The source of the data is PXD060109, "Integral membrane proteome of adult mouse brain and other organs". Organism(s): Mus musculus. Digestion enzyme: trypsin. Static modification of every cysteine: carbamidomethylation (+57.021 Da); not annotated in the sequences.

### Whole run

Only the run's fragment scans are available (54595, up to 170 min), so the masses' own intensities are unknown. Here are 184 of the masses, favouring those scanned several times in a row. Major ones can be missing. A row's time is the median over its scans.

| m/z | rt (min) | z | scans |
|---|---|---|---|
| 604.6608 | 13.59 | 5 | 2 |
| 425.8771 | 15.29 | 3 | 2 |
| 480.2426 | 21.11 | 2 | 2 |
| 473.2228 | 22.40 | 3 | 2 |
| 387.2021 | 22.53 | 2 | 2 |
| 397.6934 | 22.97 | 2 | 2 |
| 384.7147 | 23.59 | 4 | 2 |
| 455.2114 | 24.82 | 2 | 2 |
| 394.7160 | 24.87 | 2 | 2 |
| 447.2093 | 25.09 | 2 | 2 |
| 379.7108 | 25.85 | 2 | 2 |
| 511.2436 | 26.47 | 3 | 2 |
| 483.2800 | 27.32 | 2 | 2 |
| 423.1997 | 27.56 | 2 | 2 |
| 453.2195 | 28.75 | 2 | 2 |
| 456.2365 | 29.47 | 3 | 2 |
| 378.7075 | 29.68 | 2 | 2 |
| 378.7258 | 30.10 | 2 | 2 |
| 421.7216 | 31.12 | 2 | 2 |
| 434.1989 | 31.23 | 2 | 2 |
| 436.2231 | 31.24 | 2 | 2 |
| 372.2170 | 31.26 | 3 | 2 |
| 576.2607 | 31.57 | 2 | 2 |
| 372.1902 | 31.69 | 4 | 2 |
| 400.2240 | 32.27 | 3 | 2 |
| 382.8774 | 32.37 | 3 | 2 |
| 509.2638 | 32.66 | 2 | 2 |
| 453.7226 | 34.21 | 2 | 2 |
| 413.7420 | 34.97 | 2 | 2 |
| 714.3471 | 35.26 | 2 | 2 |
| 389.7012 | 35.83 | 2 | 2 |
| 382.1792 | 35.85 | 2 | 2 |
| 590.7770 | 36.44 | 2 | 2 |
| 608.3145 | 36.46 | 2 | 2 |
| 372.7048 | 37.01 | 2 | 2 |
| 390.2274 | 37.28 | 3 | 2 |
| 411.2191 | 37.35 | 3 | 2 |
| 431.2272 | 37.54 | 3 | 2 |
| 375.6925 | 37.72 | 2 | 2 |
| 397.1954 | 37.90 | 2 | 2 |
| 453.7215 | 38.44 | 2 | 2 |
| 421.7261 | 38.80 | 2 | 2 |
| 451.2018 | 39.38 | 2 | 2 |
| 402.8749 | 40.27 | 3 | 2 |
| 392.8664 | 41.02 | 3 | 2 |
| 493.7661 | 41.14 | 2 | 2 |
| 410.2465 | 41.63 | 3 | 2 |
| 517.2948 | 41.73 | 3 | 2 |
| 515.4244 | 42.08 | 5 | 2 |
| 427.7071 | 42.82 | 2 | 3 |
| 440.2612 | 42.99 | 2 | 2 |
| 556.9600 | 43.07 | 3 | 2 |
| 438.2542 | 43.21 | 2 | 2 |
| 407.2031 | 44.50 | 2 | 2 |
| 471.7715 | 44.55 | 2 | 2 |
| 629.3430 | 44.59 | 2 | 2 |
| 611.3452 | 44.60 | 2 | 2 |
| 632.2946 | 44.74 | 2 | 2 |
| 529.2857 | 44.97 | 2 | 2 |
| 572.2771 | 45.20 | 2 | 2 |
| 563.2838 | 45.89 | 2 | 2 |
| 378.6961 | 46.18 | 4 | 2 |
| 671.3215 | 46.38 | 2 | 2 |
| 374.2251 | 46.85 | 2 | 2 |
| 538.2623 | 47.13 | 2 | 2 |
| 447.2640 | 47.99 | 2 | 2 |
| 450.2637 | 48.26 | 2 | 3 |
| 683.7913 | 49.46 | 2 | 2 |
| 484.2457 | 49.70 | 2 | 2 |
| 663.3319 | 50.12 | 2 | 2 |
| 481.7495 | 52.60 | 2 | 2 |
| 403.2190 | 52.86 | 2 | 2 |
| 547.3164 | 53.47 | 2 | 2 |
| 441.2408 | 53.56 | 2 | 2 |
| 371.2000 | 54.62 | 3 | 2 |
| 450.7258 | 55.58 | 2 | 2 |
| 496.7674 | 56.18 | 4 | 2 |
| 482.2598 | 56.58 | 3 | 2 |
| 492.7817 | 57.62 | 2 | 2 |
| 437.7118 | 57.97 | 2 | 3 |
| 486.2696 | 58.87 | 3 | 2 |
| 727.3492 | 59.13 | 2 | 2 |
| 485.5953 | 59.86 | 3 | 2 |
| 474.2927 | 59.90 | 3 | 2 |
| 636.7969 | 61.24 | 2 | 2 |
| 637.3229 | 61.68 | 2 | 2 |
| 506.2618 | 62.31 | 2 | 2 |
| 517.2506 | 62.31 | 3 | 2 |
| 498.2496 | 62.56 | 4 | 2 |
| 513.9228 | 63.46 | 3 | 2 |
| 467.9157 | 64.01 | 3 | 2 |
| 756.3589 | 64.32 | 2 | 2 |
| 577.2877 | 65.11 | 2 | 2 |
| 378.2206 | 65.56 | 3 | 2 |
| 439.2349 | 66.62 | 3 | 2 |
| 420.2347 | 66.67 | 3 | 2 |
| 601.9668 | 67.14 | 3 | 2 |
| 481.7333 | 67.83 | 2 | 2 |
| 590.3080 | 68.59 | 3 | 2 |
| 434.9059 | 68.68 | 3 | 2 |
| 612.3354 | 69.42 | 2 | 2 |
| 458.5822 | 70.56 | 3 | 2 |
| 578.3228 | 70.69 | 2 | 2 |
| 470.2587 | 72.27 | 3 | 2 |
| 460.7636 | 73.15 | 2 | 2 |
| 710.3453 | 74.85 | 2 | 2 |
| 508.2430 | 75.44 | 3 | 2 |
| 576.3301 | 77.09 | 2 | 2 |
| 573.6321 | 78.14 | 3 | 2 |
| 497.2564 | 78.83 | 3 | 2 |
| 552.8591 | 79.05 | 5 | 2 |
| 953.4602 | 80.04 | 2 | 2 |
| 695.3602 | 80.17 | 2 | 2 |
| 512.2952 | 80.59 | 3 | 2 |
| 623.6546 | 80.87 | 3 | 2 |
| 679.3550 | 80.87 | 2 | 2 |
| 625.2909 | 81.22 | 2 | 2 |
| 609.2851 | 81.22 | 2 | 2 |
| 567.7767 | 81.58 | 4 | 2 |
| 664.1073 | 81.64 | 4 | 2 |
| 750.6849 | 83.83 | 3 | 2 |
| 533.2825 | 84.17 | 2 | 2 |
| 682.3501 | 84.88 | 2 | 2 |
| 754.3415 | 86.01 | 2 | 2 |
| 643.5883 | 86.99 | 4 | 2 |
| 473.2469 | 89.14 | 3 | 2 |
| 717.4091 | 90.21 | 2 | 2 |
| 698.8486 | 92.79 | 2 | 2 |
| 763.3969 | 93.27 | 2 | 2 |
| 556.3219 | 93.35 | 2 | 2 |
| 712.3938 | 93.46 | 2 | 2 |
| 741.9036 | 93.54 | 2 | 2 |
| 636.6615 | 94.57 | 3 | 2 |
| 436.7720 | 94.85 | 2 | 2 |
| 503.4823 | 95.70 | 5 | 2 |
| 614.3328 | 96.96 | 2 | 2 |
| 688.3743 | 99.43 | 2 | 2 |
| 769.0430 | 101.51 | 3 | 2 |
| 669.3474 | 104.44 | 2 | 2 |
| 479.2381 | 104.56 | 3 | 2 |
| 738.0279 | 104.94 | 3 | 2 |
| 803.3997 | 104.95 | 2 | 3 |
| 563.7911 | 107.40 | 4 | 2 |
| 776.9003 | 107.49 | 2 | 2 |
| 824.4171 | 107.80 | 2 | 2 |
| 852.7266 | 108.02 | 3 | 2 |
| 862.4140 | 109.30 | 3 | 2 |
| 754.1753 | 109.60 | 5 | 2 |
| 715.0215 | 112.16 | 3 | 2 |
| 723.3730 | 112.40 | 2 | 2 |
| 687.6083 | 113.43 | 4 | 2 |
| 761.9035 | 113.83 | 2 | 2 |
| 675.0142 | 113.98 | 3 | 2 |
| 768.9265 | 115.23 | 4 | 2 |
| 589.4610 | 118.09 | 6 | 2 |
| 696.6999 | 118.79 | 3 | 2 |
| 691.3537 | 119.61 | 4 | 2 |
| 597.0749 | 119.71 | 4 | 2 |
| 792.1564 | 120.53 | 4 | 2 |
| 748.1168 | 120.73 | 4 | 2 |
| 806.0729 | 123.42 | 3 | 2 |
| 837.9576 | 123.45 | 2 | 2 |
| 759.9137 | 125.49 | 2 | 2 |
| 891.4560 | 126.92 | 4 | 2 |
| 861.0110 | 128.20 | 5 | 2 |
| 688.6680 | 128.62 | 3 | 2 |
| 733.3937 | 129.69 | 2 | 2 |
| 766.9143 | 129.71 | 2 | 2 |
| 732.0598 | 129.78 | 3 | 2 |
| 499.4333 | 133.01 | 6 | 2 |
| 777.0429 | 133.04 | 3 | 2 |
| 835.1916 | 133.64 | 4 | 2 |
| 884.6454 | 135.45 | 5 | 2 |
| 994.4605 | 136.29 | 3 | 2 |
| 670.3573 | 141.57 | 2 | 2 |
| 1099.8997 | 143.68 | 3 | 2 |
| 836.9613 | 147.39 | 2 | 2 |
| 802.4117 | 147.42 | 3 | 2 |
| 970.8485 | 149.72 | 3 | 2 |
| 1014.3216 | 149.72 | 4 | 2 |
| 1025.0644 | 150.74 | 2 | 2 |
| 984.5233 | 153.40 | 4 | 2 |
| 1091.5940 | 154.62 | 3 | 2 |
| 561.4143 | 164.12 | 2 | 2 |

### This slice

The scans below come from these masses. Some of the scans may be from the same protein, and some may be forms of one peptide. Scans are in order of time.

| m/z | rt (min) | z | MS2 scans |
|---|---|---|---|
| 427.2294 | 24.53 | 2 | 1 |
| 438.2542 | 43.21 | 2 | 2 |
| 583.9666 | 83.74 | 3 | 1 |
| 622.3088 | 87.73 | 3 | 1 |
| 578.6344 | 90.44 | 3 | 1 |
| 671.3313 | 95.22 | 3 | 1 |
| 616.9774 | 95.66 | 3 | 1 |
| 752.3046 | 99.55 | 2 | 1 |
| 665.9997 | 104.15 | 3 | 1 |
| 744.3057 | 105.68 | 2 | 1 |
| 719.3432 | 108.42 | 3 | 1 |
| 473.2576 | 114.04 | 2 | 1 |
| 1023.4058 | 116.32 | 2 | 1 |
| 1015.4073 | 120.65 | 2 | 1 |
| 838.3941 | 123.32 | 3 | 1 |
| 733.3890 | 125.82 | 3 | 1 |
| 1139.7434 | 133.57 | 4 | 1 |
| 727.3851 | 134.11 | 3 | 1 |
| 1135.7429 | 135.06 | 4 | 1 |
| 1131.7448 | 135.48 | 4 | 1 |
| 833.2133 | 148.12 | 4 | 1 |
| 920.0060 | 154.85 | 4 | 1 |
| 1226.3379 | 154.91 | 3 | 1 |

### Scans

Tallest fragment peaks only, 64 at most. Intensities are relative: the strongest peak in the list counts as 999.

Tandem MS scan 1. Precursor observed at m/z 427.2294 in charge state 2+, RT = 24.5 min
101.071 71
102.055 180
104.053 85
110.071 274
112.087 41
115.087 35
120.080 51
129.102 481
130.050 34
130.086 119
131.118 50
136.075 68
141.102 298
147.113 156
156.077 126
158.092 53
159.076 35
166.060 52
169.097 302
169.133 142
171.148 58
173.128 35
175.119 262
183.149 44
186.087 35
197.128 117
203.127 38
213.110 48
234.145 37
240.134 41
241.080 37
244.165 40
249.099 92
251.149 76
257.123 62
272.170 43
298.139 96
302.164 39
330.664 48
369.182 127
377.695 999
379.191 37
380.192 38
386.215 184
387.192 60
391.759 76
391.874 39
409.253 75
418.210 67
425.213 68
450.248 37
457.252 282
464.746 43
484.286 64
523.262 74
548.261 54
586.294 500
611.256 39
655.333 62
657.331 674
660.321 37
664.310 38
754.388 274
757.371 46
Possible identities: {"VPAEAPNR": "99%"}
Protein: Transmembrane protein 223 (Tmem223, Q9CQE2)
Fragment annotation:
* 102.06 = imm. E
* 112.09 = imm. R-NH3
* 141.10 = int PA-CO
* 158.09 = y1-NH3
* 169.10 = int PA
* 169.13 = a2
* 175.12 = y1
* 197.13 = b2
* 298.14 = int PAE
* 377.70 = y7^2
* 386.22 = y3
* 457.25 = y4
* 586.29 = y5
* 657.33 = y6
* 754.39 = y7

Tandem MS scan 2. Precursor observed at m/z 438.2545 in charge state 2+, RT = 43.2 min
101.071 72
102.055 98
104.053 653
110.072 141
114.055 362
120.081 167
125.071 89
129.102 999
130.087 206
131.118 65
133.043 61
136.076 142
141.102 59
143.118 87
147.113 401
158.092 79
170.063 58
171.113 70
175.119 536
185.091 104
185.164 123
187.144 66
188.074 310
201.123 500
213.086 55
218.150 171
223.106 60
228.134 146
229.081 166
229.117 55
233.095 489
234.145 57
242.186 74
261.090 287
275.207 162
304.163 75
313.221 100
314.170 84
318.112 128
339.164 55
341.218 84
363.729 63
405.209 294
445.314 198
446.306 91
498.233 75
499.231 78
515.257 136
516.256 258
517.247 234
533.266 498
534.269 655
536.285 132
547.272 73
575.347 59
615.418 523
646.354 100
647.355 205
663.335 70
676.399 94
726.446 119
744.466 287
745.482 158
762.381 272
Possible identities: {"MEGIGLKK": "99%"}
Protein: PRA1 family protein 3 (Arl6ip5, Q8R5J9)
Fragment annotation:
* 102.06 = imm. E
* 104.05 = imm. M
* 129.10 = y1-H2O
* 130.09 = y1-NH3
* 147.11 = y1
* 228.13 = int GIG
* 233.10 = a2
* 261.09 = b2
* 275.21 = y2
* 318.11 = b3
* 341.22 = int GIGL
* 363.73 = y7-H2O^2
* 445.31 = y4
* 615.42 = y6
* 726.45 = y7-H2O
* 744.47 = y7

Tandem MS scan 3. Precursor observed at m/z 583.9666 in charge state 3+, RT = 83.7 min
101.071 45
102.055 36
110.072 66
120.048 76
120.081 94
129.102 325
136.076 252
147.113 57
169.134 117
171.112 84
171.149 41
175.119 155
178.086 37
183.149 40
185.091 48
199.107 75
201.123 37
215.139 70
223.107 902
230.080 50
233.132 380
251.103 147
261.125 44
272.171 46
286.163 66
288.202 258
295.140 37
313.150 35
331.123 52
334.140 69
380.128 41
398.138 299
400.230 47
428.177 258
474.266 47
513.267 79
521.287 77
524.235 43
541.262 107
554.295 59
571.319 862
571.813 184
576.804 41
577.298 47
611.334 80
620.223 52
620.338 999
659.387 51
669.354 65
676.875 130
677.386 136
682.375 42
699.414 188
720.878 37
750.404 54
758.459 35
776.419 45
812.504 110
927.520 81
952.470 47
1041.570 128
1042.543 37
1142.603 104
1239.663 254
Possible identities: {"SYM(ox)IPTNDLKPGELR": "99%"}
Protein: Cytochrome c oxidase subunit 2 (Mtco2, P00405)
Fragment annotation:
* 102.06 = imm. E
* 136.08 = imm. Y
* 171.11 = int PT-CO
* 175.12 = y1
* 199.11 = int PT
* 223.11 = a2
* 233.13 = int M(ox)I-CO
* 251.10 = b2
* 261.13 = int M(ox)I
* 286.16 = y5^2
* 288.20 = y2
* 295.14 = int PTN-H2O
* 313.15 = int PTN
* 331.12 = int TND
* 334.14 = b3-CH4SO
* 380.13 = b3-H2O
* 398.14 = b3
* 428.18 = int PTND
* 474.27 = y4
* 521.29 = y9^2
* 541.26 = int PTNDL
* 554.30 = y5-NH3
* 571.32 = y5
* 571.81 = y10^2
* 611.33 = y11-H2O^2
* 620.34 = y11^2
* 669.35 = int PTNDLK
* 676.88 = y12^2
* 699.41 = y6
* 750.40 = y13^2
* 812.50 = y7
* 927.52 = y8
* 1041.57 = y9
* 1142.60 = y10
* 1239.66 = y11

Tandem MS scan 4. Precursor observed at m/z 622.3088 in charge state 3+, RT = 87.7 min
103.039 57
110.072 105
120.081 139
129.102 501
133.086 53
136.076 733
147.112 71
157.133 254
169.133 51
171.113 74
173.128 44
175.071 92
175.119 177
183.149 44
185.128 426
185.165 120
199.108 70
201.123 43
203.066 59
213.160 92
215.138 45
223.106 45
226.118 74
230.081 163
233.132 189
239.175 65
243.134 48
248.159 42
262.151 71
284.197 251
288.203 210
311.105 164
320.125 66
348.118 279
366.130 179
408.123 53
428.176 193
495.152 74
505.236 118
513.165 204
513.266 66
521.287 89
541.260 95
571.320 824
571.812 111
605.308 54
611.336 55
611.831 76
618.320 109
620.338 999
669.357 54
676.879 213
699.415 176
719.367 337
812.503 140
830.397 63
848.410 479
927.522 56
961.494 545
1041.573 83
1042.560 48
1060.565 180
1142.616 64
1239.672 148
Against scan 3, this peptide measures about 115.03 Da heavier. The peaks in common include that scan's y8, y9, y9^2, y10, y10^2, y11, y11^2 and y12^2. Shifted by that mass: scan 3's b2 to 366.13 (b3 here), b3 to 513.17 (b4 here).
Possible identities: {"DSYM(ox)IPTNDLKPGELR": "99%"}
Protein: Cytochrome c oxidase subunit 2 (Mtco2, P00405)
Fragment annotation:
* 136.08 = imm. Y
* 171.11 = int PT-CO
* 175.07 = a2
* 175.12 = y1
* 199.11 = int PT
* 203.07 = b2
* 215.14 = int EL-CO
* 243.13 = int EL
* 288.20 = y2
* 311.11 = int YM(ox)
* 348.12 = b3-H2O
* 366.13 = b3
* 428.18 = int PTND
* 495.15 = b4-H2O
* 513.17 = b4
* 521.29 = y9^2
* 541.26 = int PTNDL
* 571.32 = y5
* 571.81 = y10^2
* 611.34 = y11-H2O^2
* 620.34 = y11^2
* 669.36 = int PTNDLK
* 676.88 = y12^2
* 699.42 = y6
* 812.50 = y7
* 927.52 = y8
* 1041.57 = y9
* 1142.62 = y10
* 1239.67 = y11

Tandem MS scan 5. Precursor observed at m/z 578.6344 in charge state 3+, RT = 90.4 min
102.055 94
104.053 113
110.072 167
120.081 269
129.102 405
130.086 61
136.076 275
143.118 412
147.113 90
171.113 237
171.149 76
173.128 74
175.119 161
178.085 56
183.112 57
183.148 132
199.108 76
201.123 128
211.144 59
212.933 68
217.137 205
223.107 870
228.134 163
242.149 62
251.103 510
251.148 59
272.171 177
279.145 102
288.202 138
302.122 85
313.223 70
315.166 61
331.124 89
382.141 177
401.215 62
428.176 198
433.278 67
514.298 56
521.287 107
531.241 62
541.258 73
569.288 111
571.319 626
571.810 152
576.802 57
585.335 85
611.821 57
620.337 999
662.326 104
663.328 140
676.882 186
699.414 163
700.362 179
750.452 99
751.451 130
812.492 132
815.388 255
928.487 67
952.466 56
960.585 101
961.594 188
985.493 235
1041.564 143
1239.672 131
Relative to scan 3, this peptide measures about 16.00 Da lighter. Shared peaks include scan 3's y6, y7, y9, y9^2, y10^2, y11, y11^2 and y12^2. Moved by the same mass: that scan's b3 to 382.14.
Possible identities: {"SYMIPTNDLKPGELR": "99%"}
Protein: Cytochrome c oxidase subunit 2 (Mtco2, P00405)
Fragment annotation:
* 102.06 = imm. E
* 104.05 = imm. M
* 136.08 = imm. Y
* 171.11 = int PT-CO
* 175.12 = y1
* 183.15 = int IP-CO
* 199.11 = int PT
* 211.14 = int IP
* 223.11 = a2
* 251.10 = b2
* 288.20 = y2
* 331.12 = int TND
* 382.14 = b3
* 428.18 = int PTND
* 521.29 = y9^2
* 541.26 = int PTNDL
* 571.32 = y5
* 571.81 = y10^2
* 611.82 = y11-NH3^2
* 620.34 = y11^2
* 676.88 = y12^2
* 699.41 = y6
* 812.49 = y7
* 1041.56 = y9
* 1239.67 = y11

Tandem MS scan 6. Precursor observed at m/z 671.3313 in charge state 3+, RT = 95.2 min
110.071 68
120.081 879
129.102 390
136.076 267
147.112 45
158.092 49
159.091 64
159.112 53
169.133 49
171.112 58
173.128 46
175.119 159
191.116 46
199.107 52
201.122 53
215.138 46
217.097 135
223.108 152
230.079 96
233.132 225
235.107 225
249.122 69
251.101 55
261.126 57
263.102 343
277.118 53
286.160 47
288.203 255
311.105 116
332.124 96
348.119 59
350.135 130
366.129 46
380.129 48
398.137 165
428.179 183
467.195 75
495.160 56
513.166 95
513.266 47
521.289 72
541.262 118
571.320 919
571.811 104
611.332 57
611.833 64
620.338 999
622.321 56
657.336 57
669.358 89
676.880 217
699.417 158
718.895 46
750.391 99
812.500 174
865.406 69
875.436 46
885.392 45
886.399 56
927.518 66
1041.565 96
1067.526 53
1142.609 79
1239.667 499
Compared with scan 4, the neutral mass is about 147.07 Da heavier. Shared peaks include scan 4's y8, y9, y9^2, y10, y10^2, y11, y11^2 and y12^2. Shifted by that mass: scan 4's b2 to 350.14 (b3 here).
Possible identities: {"FDSYM(ox)IPTNDLKPGELR": "99%"}
Protein: Cytochrome c oxidase subunit 2 (Mtco2, P00405)
Fragment annotation:
* 120.08 = imm. F
* 136.08 = imm. Y
* 158.09 = y1-NH3
* 171.11 = int PT-CO
* 175.12 = y1
* 199.11 = int PT
* 223.11 = int SY-CO
* 230.08 = int ND
* 233.13 = int M(ox)I-CO
* 235.11 = a2
* 251.10 = int SY
* 261.13 = int M(ox)I
* 263.10 = b2
* 286.16 = y5^2
* 288.20 = y2
* 311.11 = int YM(ox)
* 332.12 = b3-H2O
* 348.12 = int DSY-H2O
* 350.14 = b3
* 366.13 = int DSY
* 380.13 = int SYM(ox)-H2O
* 398.14 = int SYM(ox)
* 428.18 = int PTND
* 513.17 = int DSYM(ox)
* 521.29 = y9^2
* 541.26 = int PTNDL
* 571.32 = y5
* 571.81 = y10^2
* 611.33 = y11-H2O^2
* 611.83 = y11-NH3^2
* 620.34 = y11^2
* 669.36 = int PTNDLK
* 676.88 = y12^2
* 699.42 = y6
* 750.39 = y13^2
* 812.50 = y7
* 875.44 = y15^2
* 927.52 = y8
* 1041.57 = y9
* 1142.61 = y10
* 1239.67 = y11

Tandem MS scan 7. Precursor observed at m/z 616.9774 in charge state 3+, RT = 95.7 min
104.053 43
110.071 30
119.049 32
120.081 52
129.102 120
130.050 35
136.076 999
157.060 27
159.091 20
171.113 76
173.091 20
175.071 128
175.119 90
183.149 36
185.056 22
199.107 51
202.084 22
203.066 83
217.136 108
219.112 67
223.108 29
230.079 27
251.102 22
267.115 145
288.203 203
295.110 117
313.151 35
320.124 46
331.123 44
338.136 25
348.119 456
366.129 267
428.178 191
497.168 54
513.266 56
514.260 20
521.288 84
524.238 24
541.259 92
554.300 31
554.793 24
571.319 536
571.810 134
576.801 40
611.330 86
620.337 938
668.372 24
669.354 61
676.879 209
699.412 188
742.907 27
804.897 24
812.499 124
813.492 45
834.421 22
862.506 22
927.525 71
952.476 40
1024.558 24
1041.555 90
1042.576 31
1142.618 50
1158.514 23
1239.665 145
Relative to scan 4, the neutral mass is about 15.99 Da lighter. Recurring here: scan 4's y7, y8, y9^2, y10, y10^2, y11, y11^2 and y12^2. Shifted by that mass: scan 4's b4 to 497.17.
Possible identities: {"DSYMIPTNDLKPGELR": "99%"}
Protein: Cytochrome c oxidase subunit 2 (Mtco2, P00405)
Fragment annotation:
* 104.05 = imm. M
* 136.08 = imm. Y
* 171.11 = int PT-CO
* 175.07 = a2
* 175.12 = y1
* 185.06 = b2-H2O
* 199.11 = int PT
* 202.08 = int ND-CO
* 203.07 = b2
* 223.11 = int SY-CO
* 230.08 = int ND
* 251.10 = int SY
* 267.12 = int YM-CO
* 288.20 = y2
* 295.11 = int YM
* 313.15 = int PTN
* 331.12 = int TND
* 338.14 = a3
* 348.12 = b3-H2O
* 366.13 = b3
* 428.18 = int PTND
* 497.17 = b4
* 521.29 = y9^2
* 541.26 = int PTNDL
* 571.32 = y5
* 571.81 = y10^2
* 611.33 = y11-H2O^2
* 620.34 = y11^2
* 668.37 = y12-NH3^2
* 669.35 = int PTNDLK
* 676.88 = y12^2
* 699.41 = y6
* 812.50 = y7
* 927.53 = y8
* 1142.62 = y10
* 1239.67 = y11

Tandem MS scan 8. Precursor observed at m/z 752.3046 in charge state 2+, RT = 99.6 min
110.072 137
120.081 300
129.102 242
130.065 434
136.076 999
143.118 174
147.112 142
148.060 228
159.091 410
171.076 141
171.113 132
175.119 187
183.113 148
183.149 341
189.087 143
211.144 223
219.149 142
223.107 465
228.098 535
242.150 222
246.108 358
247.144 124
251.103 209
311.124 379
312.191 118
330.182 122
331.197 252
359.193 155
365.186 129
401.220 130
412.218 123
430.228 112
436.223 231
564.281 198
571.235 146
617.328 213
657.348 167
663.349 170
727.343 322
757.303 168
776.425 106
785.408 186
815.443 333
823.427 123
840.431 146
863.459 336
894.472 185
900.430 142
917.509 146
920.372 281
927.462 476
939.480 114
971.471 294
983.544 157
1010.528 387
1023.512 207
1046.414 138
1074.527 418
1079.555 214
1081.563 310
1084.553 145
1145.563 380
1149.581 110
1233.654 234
Possible identities: {"TM(ox)GHQWYWSYE": "65%", "other": "35%"}
Protein: Cytochrome c oxidase subunit 2 (Mtco2, P00405), if the peptide is right
Fragment annotation:
* 110.07 = imm. H
* 136.08 = imm. Y
* 148.06 = y1
* 159.09 = imm. W
* 311.12 = y2
* 757.30 = b6
* 920.37 = b7

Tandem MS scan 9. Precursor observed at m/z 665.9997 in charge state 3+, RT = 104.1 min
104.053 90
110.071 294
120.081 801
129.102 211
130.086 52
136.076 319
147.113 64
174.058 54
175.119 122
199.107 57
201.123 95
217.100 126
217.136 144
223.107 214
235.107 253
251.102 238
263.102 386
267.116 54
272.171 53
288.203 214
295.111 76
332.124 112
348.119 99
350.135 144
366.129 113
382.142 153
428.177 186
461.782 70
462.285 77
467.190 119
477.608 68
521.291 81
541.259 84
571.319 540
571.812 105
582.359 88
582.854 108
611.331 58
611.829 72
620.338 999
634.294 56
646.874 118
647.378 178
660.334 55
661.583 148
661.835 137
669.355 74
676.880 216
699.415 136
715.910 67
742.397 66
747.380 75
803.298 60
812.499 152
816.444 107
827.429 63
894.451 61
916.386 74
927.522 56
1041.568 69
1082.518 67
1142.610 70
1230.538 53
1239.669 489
Compared with scan 6, this peptide measures about 15.99 Da lighter. The peaks in common include that scan's y8, y9, y9^2, y10, y10^2, y11, y11^2 and y12^2. Moved by the same mass, divided by the ion's charge: scan 6's y13^2 to 742.40.
Possible identities: {"FDSYMIPTNDLKPGELR": "99%"}
Protein: Cytochrome c oxidase subunit 2 (Mtco2, P00405)
Fragment annotation:
* 104.05 = imm. M
* 120.08 = imm. F
* 136.08 = imm. Y
* 175.12 = y1
* 199.11 = int PT
* 223.11 = int SY-CO
* 235.11 = a2
* 251.10 = int SY
* 263.10 = b2
* 267.12 = int YM-CO
* 288.20 = y2
* 295.11 = int YM
* 332.12 = b3-H2O
* 348.12 = int DSY-H2O
* 350.14 = b3
* 366.13 = int DSY
* 382.14 = int SYM
* 428.18 = int PTND
* 521.29 = y9^2
* 541.26 = int PTNDL
* 571.32 = y5
* 571.81 = y10^2
* 611.33 = y11-H2O^2
* 611.83 = y11-NH3^2
* 620.34 = y11^2
* 669.36 = int PTNDLK
* 676.88 = y12^2
* 699.42 = y6
* 742.40 = y13^2
* 812.50 = y7
* 927.52 = y8
* 1041.57 = y9
* 1142.61 = y10
* 1239.67 = y11

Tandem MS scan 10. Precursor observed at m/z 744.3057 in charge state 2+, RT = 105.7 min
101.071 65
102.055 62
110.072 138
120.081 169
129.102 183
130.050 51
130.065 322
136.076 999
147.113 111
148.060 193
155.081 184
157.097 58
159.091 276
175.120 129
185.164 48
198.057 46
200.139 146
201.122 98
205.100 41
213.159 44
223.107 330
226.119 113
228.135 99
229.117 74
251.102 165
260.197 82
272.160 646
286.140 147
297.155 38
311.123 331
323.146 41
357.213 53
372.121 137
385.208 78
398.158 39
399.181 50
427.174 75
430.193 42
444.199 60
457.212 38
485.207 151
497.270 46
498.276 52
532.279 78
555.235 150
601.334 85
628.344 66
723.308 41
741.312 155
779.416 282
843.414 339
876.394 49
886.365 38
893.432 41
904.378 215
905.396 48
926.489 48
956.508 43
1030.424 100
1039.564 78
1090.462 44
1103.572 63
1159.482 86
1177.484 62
Possible identities: {"TMGHQWYWSYE": "99%"}
Protein: Cytochrome c oxidase subunit 2 (Mtco2, P00405)
Fragment annotation:
* 101.07 = imm. Q
* 102.06 = imm. E
* 110.07 = imm. H
* 130.05 = y1-H2O
* 136.08 = imm. Y
* 148.06 = y1
* 159.09 = imm. W
* 205.10 = a2
* 311.12 = y2
* 323.15 = int GHQ
* 398.16 = y3
* 399.18 = a4
* 427.17 = b4
* 555.24 = b5
* 723.31 = b6-H2O
* 741.31 = b6
* 886.37 = b7-H2O
* 904.38 = b7
* 1090.46 = b8
* 1159.48 = b9-H2O
* 1177.48 = b9

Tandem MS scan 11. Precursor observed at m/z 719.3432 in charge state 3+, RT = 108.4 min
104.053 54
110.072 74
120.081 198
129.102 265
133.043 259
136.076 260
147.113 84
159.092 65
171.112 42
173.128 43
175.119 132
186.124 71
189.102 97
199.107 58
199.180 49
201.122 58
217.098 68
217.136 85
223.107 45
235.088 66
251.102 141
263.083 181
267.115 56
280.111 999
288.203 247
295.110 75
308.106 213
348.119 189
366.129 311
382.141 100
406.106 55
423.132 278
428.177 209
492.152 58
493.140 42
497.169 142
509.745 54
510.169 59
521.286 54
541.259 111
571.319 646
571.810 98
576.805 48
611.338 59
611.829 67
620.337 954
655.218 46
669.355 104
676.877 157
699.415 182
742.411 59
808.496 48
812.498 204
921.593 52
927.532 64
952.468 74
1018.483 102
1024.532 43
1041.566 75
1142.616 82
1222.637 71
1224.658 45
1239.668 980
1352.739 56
Compared with scan 9, this peptide measures about 160.03 Da heavier. The peaks in common include scan 9's y8, y9, y9^2, y10, y10^2, y11, y11^2 and y12^2. Moved by the same mass: that scan's b2 to 423.13 (b3 here), b3 to 510.17 (b4 here).
Possible identities: {"CFDSYMIPTNDLKPGELR": "99%"}
Protein: Cytochrome c oxidase subunit 2 (Mtco2, P00405)
Fragment annotation:
* 104.05 = imm. M
* 120.08 = imm. F
* 133.04 = a1
* 136.08 = imm. Y
* 171.11 = int PT-CO
* 175.12 = y1
* 199.11 = int PT
* 223.11 = int SY-CO
* 251.10 = int SY
* 267.12 = int YM-CO
* 280.11 = a2
* 288.20 = y2
* 295.11 = int YM
* 308.11 = b2
* 348.12 = int DSY-H2O
* 366.13 = int DSY
* 382.14 = int SYM
* 423.13 = b3
* 428.18 = int PTND
* 492.15 = b4-H2O
* 497.17 = int DSYM
* 510.17 = b4
* 521.29 = y9^2
* 541.26 = int PTNDL
* 571.32 = y5
* 571.81 = y10^2
* 611.34 = y11-H2O^2
* 611.83 = y11-NH3^2
* 620.34 = y11^2
* 655.22 = b5-H2O
* 669.36 = int PTNDLK
* 676.88 = y12^2
* 699.42 = y6
* 812.50 = y7
* 927.53 = y8
* 1024.53 = y9-NH3
* 1041.57 = y9
* 1142.62 = y10
* 1222.64 = y11-NH3
* 1239.67 = y11
* 1352.74 = y12

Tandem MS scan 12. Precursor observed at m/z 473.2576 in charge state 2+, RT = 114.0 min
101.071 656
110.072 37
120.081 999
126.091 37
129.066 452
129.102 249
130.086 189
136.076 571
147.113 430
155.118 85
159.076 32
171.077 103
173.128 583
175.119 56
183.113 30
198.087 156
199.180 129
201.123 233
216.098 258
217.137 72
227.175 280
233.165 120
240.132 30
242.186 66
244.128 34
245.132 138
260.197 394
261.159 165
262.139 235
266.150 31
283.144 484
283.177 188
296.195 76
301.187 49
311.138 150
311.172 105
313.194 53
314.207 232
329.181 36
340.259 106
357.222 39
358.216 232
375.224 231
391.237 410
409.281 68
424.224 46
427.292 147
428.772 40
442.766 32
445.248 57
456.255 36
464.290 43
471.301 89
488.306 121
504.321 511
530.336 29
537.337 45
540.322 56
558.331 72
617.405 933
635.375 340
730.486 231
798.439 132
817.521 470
Possible identities: {"FYFLLDK": "99%"}
Protein: Transmembrane protein 223 (Tmem223, Q9CQE2)
Fragment annotation:
* 120.08 = imm. F
* 129.10 = y1-H2O
* 130.09 = y1-NH3
* 136.08 = imm. Y
* 147.11 = y1
* 244.13 = y2-H2O
* 262.14 = y2
* 283.14 = a2
* 311.14 = b2
* 375.22 = y3
* 424.22 = int YFL
* 488.31 = y4
* 635.38 = y5
* 798.44 = y6
Probable second peptide in the scan: GASLLLMLK (2+), giving b2 129.07, b3 216.10, y2 260.20, b4 329.18, y3 391.24, y4 504.32, y5 617.41, y6 730.49, y7 817.52

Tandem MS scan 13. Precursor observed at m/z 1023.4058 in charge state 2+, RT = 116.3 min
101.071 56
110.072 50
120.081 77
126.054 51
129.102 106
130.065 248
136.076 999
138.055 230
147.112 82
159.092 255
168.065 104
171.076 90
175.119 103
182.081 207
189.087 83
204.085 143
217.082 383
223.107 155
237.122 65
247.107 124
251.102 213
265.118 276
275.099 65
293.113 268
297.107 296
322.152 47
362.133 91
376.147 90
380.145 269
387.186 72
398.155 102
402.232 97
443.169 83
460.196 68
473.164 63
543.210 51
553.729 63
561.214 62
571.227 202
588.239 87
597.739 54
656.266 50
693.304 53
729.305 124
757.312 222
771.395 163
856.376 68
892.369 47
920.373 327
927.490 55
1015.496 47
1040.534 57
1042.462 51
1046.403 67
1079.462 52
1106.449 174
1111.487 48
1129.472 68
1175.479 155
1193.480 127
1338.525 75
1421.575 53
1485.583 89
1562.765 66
Possible identities: {"TM(ox)GHQWYWSYEYTDY": "98%"}
Protein: Cytochrome c oxidase subunit 2 (Mtco2, P00405)
Fragment annotation:
* 101.07 = imm. Q
* 110.07 = imm. H
* 136.08 = imm. Y
* 159.09 = imm. W
* 182.08 = y1
* 189.09 = int TD-CO
* 217.08 = int TD
* 223.11 = int SY-CO
* 237.12 = int YT-CO
* 247.11 = int YT-H2O
* 251.10 = int SY
* 265.12 = int YT
* 293.11 = int YE
* 297.11 = y2
* 380.15 = y3-H2O
* 398.16 = y3
* 443.17 = b4
* 543.21 = y4-H2O
* 553.73 = b8^2
* 561.21 = y4
* 571.23 = b5
* 588.24 = b9-H2O^2
* 693.30 = b6-CH4SO
* 757.31 = b6
* 856.38 = b7-CH4SO
* 892.37 = a7
* 920.37 = b7
* 1106.45 = b8
* 1175.48 = b9-H2O
* 1193.48 = b9
* 1338.53 = b10-H2O
* 1485.58 = b11

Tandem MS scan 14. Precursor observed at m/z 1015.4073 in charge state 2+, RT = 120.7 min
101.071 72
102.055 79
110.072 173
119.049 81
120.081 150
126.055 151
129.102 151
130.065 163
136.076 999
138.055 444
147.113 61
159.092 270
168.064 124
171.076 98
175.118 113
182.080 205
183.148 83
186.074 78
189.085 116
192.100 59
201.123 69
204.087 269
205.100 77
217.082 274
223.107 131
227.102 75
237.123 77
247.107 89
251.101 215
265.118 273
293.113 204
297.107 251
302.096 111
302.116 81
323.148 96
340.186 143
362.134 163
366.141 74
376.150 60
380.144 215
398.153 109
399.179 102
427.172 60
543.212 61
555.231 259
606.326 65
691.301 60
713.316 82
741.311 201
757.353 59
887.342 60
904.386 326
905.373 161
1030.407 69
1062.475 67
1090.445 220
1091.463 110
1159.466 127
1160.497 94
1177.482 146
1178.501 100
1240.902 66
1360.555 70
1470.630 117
Against scan 13, the neutral mass is about 16.00 Da lighter. The peaks in common include that scan's y1, y2 and y3. Moved by the same mass: scan 13's b4 to 427.17, b5 to 555.23, b6 to 741.31, b8 to 1090.45, b9 to 1177.48.
Possible identities: {"TMGHQWYWSYEYTDY": "99%"}
Protein: Cytochrome c oxidase subunit 2 (Mtco2, P00405)
Fragment annotation:
* 101.07 = imm. Q
* 102.06 = imm. E
* 110.07 = imm. H
* 136.08 = imm. Y
* 159.09 = imm. W
* 182.08 = y1
* 205.10 = a2
* 297.11 = y2
* 380.14 = y3-H2O
* 398.15 = y3
* 399.18 = a4
* 427.17 = b4
* 543.21 = y4-H2O
* 555.23 = b5
* 713.32 = a6
* 741.31 = b6
* 887.34 = b7-NH3
* 1090.45 = b8
* 1159.47 = b9-H2O
* 1177.48 = b9

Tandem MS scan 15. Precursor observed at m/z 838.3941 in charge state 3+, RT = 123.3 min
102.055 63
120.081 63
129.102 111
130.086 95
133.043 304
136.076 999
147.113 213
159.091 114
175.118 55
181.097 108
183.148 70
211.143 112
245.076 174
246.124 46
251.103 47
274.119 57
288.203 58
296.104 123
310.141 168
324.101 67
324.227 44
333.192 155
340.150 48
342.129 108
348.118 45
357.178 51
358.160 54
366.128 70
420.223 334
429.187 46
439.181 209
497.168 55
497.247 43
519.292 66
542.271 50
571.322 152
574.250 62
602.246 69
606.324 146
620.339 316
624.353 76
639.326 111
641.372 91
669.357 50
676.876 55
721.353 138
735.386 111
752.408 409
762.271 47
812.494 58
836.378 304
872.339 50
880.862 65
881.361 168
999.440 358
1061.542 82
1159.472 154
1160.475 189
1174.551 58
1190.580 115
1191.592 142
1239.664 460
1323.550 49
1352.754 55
Compared with scan 11, the neutral mass is about 357.15 Da heavier. Recurring here: that scan's y1, y2, y5, y7, y11, y11^2, y12 and y12^2.
Possible identities: {"EDLCFDSYMIPTNDLKPGELR": "90%"}
Protein: Cytochrome c oxidase subunit 2 (Mtco2, P00405)
Fragment annotation:
* 102.06 = a1
* 120.08 = imm. F
* 133.04 = imm. C(cam)
* 136.08 = imm. Y
* 175.12 = y1
* 245.08 = b2
* 288.20 = y2
* 340.15 = b3-H2O
* 348.12 = int DSY-H2O
* 358.16 = b3
* 366.13 = int DSY
* 497.17 = int DSYM
* 571.32 = y5
* 620.34 = y11^2
* 669.36 = int PTNDLK
* 676.88 = y12^2
* 762.27 = b6-H2O
* 812.49 = y7
* 1239.66 = y11
* 1352.75 = y12

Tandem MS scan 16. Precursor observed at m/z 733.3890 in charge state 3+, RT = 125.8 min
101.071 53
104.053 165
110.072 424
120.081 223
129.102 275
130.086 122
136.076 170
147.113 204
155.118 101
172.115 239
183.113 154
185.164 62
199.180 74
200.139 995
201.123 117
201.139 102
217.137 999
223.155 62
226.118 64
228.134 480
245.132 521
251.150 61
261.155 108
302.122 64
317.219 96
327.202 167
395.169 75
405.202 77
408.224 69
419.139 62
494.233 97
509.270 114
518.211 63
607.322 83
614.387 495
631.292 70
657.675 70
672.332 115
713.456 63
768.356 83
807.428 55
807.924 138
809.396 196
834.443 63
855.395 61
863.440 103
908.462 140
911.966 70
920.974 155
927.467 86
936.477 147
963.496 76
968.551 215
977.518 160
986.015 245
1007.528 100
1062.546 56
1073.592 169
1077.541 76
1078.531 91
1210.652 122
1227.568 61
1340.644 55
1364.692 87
Possible identities: {"NLVEQHIQDIVVHYTFNK isolated at M+1": "90%"}
Protein: Dolichyl-diphosphooligosaccharide--protein glycosyltransferase subunit 1 (Rpn1, Q91YQ5)
Fragment annotation:
* 101.07 = imm. Q
* 110.07 = imm. H
* 120.08 = imm. F
* 129.10 = y1-H2O
* 130.09 = y1-NH3
* 136.08 = imm. Y
* 147.11 = y1
* 200.14 = a2
* 228.13 = b2
* 261.16 = y2
* 327.20 = b3
* 395.17 = int EQH
* 405.20 = y6^2
* 408.22 = y3
* 494.23 = int VEQH
* 509.27 = y4
* 672.33 = y5
* 807.43 = y13^2
* 807.92 = y13^2 13C
* 809.40 = y6
* 834.44 = b7
* 908.46 = y7
* 927.47 = y15-NH3^2
* 1007.53 = y8
* 1077.54 = b9

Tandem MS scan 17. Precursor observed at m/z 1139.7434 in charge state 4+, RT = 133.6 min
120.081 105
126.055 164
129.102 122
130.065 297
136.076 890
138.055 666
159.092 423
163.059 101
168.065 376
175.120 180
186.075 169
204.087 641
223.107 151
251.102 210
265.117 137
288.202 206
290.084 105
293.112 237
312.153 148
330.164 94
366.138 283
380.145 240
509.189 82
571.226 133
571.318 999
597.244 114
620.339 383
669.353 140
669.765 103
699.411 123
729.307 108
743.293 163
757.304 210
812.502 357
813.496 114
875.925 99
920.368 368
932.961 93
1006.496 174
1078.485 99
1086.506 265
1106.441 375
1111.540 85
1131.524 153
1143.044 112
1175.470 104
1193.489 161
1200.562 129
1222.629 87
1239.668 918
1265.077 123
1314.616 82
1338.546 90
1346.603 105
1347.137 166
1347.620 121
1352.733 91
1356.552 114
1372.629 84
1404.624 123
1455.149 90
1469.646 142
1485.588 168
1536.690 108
Compared with scan 13, this peptide measures about 2510.15 Da heavier. Recurring here: scan 13's b5, b6, b7, b8, b9 and b11.
Possible identities: {"TM(ox)GHQWYWSYEYTDYEDLCFDSYM(ox)IPTNDLKPGELR": "99%"}
Protein: Cytochrome c oxidase subunit 2 (Mtco2, P00405)
Fragment annotation:
* 120.08 = imm. F
* 136.08 = imm. Y
* 159.09 = imm. W
* 175.12 = y1
* 223.11 = int SY-CO
* 251.10 = int SY
* 265.12 = int YT
* 288.20 = y2
* 293.11 = int YE
* 380.15 = int SYE
* 509.19 = int EYTD
* 571.23 = b5
* 571.32 = y5
* 597.24 = b9^2
* 620.34 = y11^2
* 669.35 = int PTNDLK
* 669.77 = b10-H2O^2
* 699.41 = y6
* 729.31 = a6
* 743.29 = b11^2
* 757.30 = b6
* 812.50 = y7
* 920.37 = b7
* 932.96 = y16^2
* 1006.50 = y17^2
* 1086.51 = y18^2
* 1106.44 = b8
* 1143.04 = y19^2
* 1175.47 = b9-H2O
* 1193.49 = b9
* 1200.56 = y20^2
* 1222.63 = y11-NH3
* 1239.67 = y11
* 1265.08 = y21^2
* 1314.62 = y22-CH4SO^2
* 1338.55 = b10-H2O
* 1346.60 = y22^2
* 1352.73 = y12
* 1356.55 = b10
* 1485.59 = b11

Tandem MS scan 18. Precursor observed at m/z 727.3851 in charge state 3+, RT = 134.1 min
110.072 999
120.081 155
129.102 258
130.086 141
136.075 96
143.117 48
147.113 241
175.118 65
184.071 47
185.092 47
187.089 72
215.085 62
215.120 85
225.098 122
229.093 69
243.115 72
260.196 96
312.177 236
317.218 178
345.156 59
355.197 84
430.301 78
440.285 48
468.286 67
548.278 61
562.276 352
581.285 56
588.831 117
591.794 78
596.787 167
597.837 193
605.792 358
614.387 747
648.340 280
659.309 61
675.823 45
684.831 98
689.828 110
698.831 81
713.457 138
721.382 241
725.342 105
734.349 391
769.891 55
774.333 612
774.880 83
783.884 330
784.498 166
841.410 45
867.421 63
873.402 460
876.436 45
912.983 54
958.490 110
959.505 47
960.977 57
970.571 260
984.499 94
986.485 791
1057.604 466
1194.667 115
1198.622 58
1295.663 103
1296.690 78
Possible identities: {"M(ox)LISSED(-h2o)VLHSWAVPSLGLK": "45%", "M(ox)LISSE(-h2o)DVLHSWAVPSLGLK": "15%", "M(ox)LISS(-h2o)EDVLHSWAVPSLGLK": "10%", "M(ox)LIS(-h2o)SEDVLHSWAVPSLGLK": "10%", "other": "20%"}
Localization is not certain.
Protein: Cytochrome c oxidase subunit 2 (Mtco2, P00405)
Fragment annotation for the first candidate:
* 110.07 = imm. H
* 129.10 = y1-H2O
* 130.09 = y1-NH3
* 147.11 = y1
* 185.09 = int PS
* 225.10 = int HS
* 243.12 = b2-H2O
* 260.20 = y2
* 317.22 = y3
* 345.16 = int SWA
* 355.20 = int AVPS
* 430.30 = y4
* 548.28 = b5
* 562.28 = b10^2
* 588.83 = y11-H2O^2
* 596.79 = b11-H2O^2
* 597.84 = y11^2
* 605.79 = b11^2
* 614.39 = y6
* 659.31 = b6-H2O
* 689.83 = b12-H2O^2
* 698.83 = b12^2
* 713.46 = y7
* 721.38 = precursor-H2O^3
* 725.34 = b13-H2O^2
* 734.35 = b13^2
* 774.33 = b7
* 774.88 = b14-H2O^2
* 783.88 = b14^2
* 784.50 = y8
* 873.40 = b8
* 958.49 = a9
* 960.98 = b18^2
* 970.57 = y9
* 986.49 = b9
* 1057.60 = y10
* 1194.67 = y11

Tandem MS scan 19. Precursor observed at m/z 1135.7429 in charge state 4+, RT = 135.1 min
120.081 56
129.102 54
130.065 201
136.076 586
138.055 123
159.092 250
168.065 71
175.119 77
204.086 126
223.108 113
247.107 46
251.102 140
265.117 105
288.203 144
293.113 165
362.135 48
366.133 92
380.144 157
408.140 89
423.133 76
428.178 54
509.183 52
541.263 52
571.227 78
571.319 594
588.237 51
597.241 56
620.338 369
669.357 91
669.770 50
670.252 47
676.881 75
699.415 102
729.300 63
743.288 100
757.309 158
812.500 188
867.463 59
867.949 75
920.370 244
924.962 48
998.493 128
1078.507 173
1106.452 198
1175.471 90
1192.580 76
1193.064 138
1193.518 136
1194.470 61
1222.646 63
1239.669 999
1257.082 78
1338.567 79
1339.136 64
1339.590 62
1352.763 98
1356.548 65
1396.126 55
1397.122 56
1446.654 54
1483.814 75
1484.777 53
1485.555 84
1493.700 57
Relative to scan 17, the neutral mass is about 16.00 Da lighter. Shared peaks include that scan's y1, y2, y5, y6, y7, y11, y11^2 and y12. Moved by the same mass, divided by the ion's charge: that scan's y16^2 to 924.96, y17^2 to 998.49, y18^2 to 1078.51, y20^2 to 1192.58, y21^2 to 1257.08.
Possible identities: {"TM(ox)GHQWYWSYEYTDYEDLCFDSYMIPTNDLKPGELR": "99%"}
Protein: Cytochrome c oxidase subunit 2 (Mtco2, P00405)
Fragment annotation:
* 120.08 = imm. F
* 136.08 = imm. Y
* 159.09 = imm. W
* 175.12 = y1
* 223.11 = int SY-CO
* 247.11 = int YT-H2O
* 251.10 = int SY
* 265.12 = int YT
* 288.20 = y2
* 293.11 = int YE
* 362.14 = int SYE-H2O
* 380.14 = int SYE
* 408.14 = int DYE
* 423.13 = int CFD
* 428.18 = int PTND
* 541.26 = int PTNDL
* 571.23 = b5
* 571.32 = y5
* 588.24 = b9-H2O^2
* 597.24 = b9^2
* 620.34 = y11^2
* 669.36 = int PTNDLK
* 669.77 = b10-H2O^2
* 676.88 = y12^2
* 699.42 = y6
* 743.29 = b11^2
* 757.31 = b6
* 812.50 = y7
* 920.37 = b7
* 924.96 = y16^2
* 998.49 = y17^2
* 1078.51 = y18^2
* 1106.45 = b8
* 1175.47 = b9-H2O
* 1192.58 = y20^2
* 1222.65 = y11-NH3
* 1239.67 = y11
* 1257.08 = y21^2
* 1352.76 = y12
* 1356.55 = b10
* 1396.13 = y23^2
* 1446.65 = y24^2
* 1483.81 = y13

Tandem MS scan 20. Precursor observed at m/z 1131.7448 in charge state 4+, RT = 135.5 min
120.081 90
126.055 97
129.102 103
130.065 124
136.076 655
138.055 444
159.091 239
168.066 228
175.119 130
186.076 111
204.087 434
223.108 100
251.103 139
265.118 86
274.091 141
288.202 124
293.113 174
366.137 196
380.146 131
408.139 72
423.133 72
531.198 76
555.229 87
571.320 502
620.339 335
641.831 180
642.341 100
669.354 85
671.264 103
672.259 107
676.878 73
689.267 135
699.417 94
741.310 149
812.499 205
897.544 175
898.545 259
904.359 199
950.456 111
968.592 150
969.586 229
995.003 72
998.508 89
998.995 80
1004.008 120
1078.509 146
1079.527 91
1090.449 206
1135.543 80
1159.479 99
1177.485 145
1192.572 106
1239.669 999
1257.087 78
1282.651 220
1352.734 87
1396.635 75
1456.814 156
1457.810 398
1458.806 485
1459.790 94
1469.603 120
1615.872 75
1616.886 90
Compared with scan 19, the neutral mass is about 15.99 Da lighter. Shared peaks include that scan's y11, y11^2, y12, y12^2, y17^2, y18^2, y20^2 and y21^2. Moved by the same mass: scan 19's b5 to 555.23, b6 to 741.31, b8 to 1090.45.
Possible identities: {"TMGHQWYWSYEYTDYEDLCFDSYMIPTNDLKPGELR": "90%"}
Protein: Cytochrome c oxidase subunit 2 (Mtco2, P00405)
Fragment annotation:
* 120.08 = imm. F
* 136.08 = imm. Y
* 159.09 = imm. W
* 175.12 = y1
* 223.11 = int SY-CO
* 251.10 = int SY
* 265.12 = int YT
* 288.20 = y2
* 293.11 = int YE
* 380.15 = int SYE
* 408.14 = int DYE
* 423.13 = int CFD
* 555.23 = b5
* 571.32 = y5
* 620.34 = y11^2
* 669.35 = int PTNDLK
* 676.88 = y12^2
* 699.42 = y6
* 741.31 = b6
* 812.50 = y7
* 998.51 = y17^2
* 1078.51 = y18^2
* 1090.45 = b8
* 1159.48 = b9-H2O
* 1177.49 = b9
* 1192.57 = y20^2
* 1239.67 = y11
* 1257.09 = y21^2
* 1352.73 = y12
* 1469.60 = b11

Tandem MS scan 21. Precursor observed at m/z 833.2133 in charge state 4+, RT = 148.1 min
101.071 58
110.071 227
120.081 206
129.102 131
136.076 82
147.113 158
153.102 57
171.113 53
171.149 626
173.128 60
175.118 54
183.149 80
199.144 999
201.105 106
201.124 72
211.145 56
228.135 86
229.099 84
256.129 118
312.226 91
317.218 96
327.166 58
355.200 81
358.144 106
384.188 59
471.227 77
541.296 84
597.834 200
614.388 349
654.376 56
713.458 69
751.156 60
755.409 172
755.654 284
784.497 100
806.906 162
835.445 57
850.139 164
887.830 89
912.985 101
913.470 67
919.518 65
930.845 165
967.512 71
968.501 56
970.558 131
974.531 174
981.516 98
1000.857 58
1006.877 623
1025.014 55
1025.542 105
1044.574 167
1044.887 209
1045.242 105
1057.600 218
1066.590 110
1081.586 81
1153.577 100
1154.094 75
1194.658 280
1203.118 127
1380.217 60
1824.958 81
Possible identities: {"VVLPMELPIRMLISSEDVLHSWAVPSLGLK": "99%"}
Protein: Cytochrome c oxidase subunit 2 (Mtco2, P00405)
Fragment annotation:
* 110.07 = imm. H
* 129.10 = y1-H2O
* 147.11 = y1
* 171.11 = int AV
* 171.15 = a2
* 173.13 = int IS-CO
* 183.15 = int LP-CO
* 199.14 = b2
* 201.11 = int PM-CO
* 201.12 = int IS
* 211.15 = int LP
* 229.10 = int PM
* 312.23 = b3
* 317.22 = y3
* 355.20 = int AVPS
* 358.14 = int PME
* 471.23 = int LPME
* 597.83 = y11^2
* 614.39 = y6
* 654.38 = y12^2
* 713.46 = y7
* 755.41 = y27^4
* 755.65 = y27^4 13C
* 784.50 = y8
* 850.14 = y23^3
* 887.83 = y24^3
* 912.99 = y17^2
* 930.85 = y25^3
* 967.51 = b26^3
* 970.56 = y9
* 974.53 = y26^3
* 1006.88 = y27^3
* 1044.57 = y28^3
* 1057.60 = y10
* 1194.66 = y11
* 1824.96 = y17

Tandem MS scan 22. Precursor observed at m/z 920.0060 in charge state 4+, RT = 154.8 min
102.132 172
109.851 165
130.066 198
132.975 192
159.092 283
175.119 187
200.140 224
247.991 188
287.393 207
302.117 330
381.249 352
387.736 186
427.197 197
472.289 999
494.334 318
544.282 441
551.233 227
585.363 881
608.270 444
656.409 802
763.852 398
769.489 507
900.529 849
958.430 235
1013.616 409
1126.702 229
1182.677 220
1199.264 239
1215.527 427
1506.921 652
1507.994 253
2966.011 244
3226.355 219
Possible identities: {"LTHTSTMDAQEVETIWTILPAVILIMIALPSLR": "90%"}
Protein: Cytochrome c oxidase subunit 2 (Mtco2, P00405)
Fragment annotation:
* 159.09 = imm. W
* 175.12 = y1
* 381.25 = int LPAV
* 472.29 = y4
* 494.33 = int PAVIL
* 585.36 = y5
* 608.27 = b11^2
* 656.41 = y6
* 763.85 = b14-H2O^2
* 769.49 = y7
* 900.53 = y8
* 958.43 = b9
* 1013.62 = y9
* 1126.70 = y10
* 1215.53 = b11

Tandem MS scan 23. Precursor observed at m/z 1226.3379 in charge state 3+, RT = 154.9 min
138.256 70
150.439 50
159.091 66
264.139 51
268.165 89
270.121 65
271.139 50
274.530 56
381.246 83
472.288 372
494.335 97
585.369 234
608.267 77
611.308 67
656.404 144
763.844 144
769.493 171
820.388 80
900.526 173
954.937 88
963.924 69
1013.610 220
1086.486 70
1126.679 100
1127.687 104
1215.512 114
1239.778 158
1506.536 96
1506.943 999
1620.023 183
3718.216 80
Same neutral mass as scan 22, at another charge and at about the same time. Recurring here: scan 22's b11^2, y4, y5, y6, y7, y8, y9 and y10.
Possible identities: {"LTHTSTMDAQEVETIWTILPAVILIMIALPSLR": "90%"}
Protein: Cytochrome c oxidase subunit 2 (Mtco2, P00405)
Fragment annotation:
* 159.09 = imm. W
* 268.17 = int PAV
* 381.25 = int LPAV
* 472.29 = y4
* 494.34 = int PAVIL
* 585.37 = y5
* 608.27 = b11^2
* 656.40 = y6
* 763.84 = b14-H2O^2
* 769.49 = y7
* 820.39 = b15-H2O^2
* 900.53 = y8
* 1013.61 = y9
* 1086.49 = b10
* 1126.68 = y10
* 1127.69 = y10 13C
* 1215.51 = b11
* 1239.78 = y11
* 1506.94 = y14
* 1620.02 = y15

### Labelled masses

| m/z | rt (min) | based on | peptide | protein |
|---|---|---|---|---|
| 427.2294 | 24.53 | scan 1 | VPAEAPNR | Tmem223 |
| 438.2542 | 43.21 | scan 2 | MEGIGLKK | Arl6ip5 |
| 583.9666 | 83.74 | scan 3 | SYM(ox)IPTNDLKPGELR | Mtco2 |
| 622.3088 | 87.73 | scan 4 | DSYM(ox)IPTNDLKPGELR | Mtco2 |
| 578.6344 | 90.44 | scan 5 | SYMIPTNDLKPGELR | Mtco2 |
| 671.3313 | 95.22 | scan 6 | FDSYM(ox)IPTNDLKPGELR | Mtco2 |
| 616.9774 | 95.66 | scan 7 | DSYMIPTNDLKPGELR | Mtco2 |
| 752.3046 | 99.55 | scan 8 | TM(ox)GHQWYWSYE (uncertain) | Mtco2, if the peptide is right |
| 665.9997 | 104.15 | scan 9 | FDSYMIPTNDLKPGELR | Mtco2 |
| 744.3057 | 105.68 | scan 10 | TMGHQWYWSYE | Mtco2 |
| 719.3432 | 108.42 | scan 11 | CFDSYMIPTNDLKPGELR | Mtco2 |
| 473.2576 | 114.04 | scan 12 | FYFLLDK | Tmem223 |
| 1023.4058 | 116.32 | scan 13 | TM(ox)GHQWYWSYEYTDY | Mtco2 |
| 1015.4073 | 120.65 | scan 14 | TMGHQWYWSYEYTDY | Mtco2 |
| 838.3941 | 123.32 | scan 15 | EDLCFDSYMIPTNDLKPGELR | Mtco2 |
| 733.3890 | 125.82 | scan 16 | NLVEQHIQDIVVHYTFNK isolated at M+1 | Rpn1 |
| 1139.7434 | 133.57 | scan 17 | TM(ox)GHQWYWSYEYTDYEDLCFDSYM(ox)IPTNDLKPGELR | Mtco2 |
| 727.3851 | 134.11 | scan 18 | M(ox)LISSED(-h2o)VLHSWAVPSLGLK (site uncertain) | Mtco2 |
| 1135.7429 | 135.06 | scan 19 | TM(ox)GHQWYWSYEYTDYEDLCFDSYMIPTNDLKPGELR | Mtco2 |
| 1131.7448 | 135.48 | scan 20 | TMGHQWYWSYEYTDYEDLCFDSYMIPTNDLKPGELR | Mtco2 |
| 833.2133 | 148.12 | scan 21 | VVLPMELPIRMLISSEDVLHSWAVPSLGLK | Mtco2 |
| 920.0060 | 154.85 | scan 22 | LTHTSTMDAQEVETIWTILPAVILIMIALPSLR | Mtco2 |
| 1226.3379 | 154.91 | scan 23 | LTHTSTMDAQEVETIWTILPAVILIMIALPSLR | Mtco2 |

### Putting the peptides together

- Scans 1 and 12: 2 peptides of Transmembrane protein 223 (Tmem223, Q9CQE2). These scans cover residues 74-81 and 173-179 of its 199 residues.
- Scans 3, 4, 5, 6, 7, 9, 10, 11, 13, 14, 15, 17, 18, 19, 20, 21, 22 and 23: 11 peptides of Cytochrome c oxidase subunit 2 (Mtco2, P00405). These scans cover residues 50-82, 99-134 and 142-171 of its 227 residues. Scan 8 may belong here too.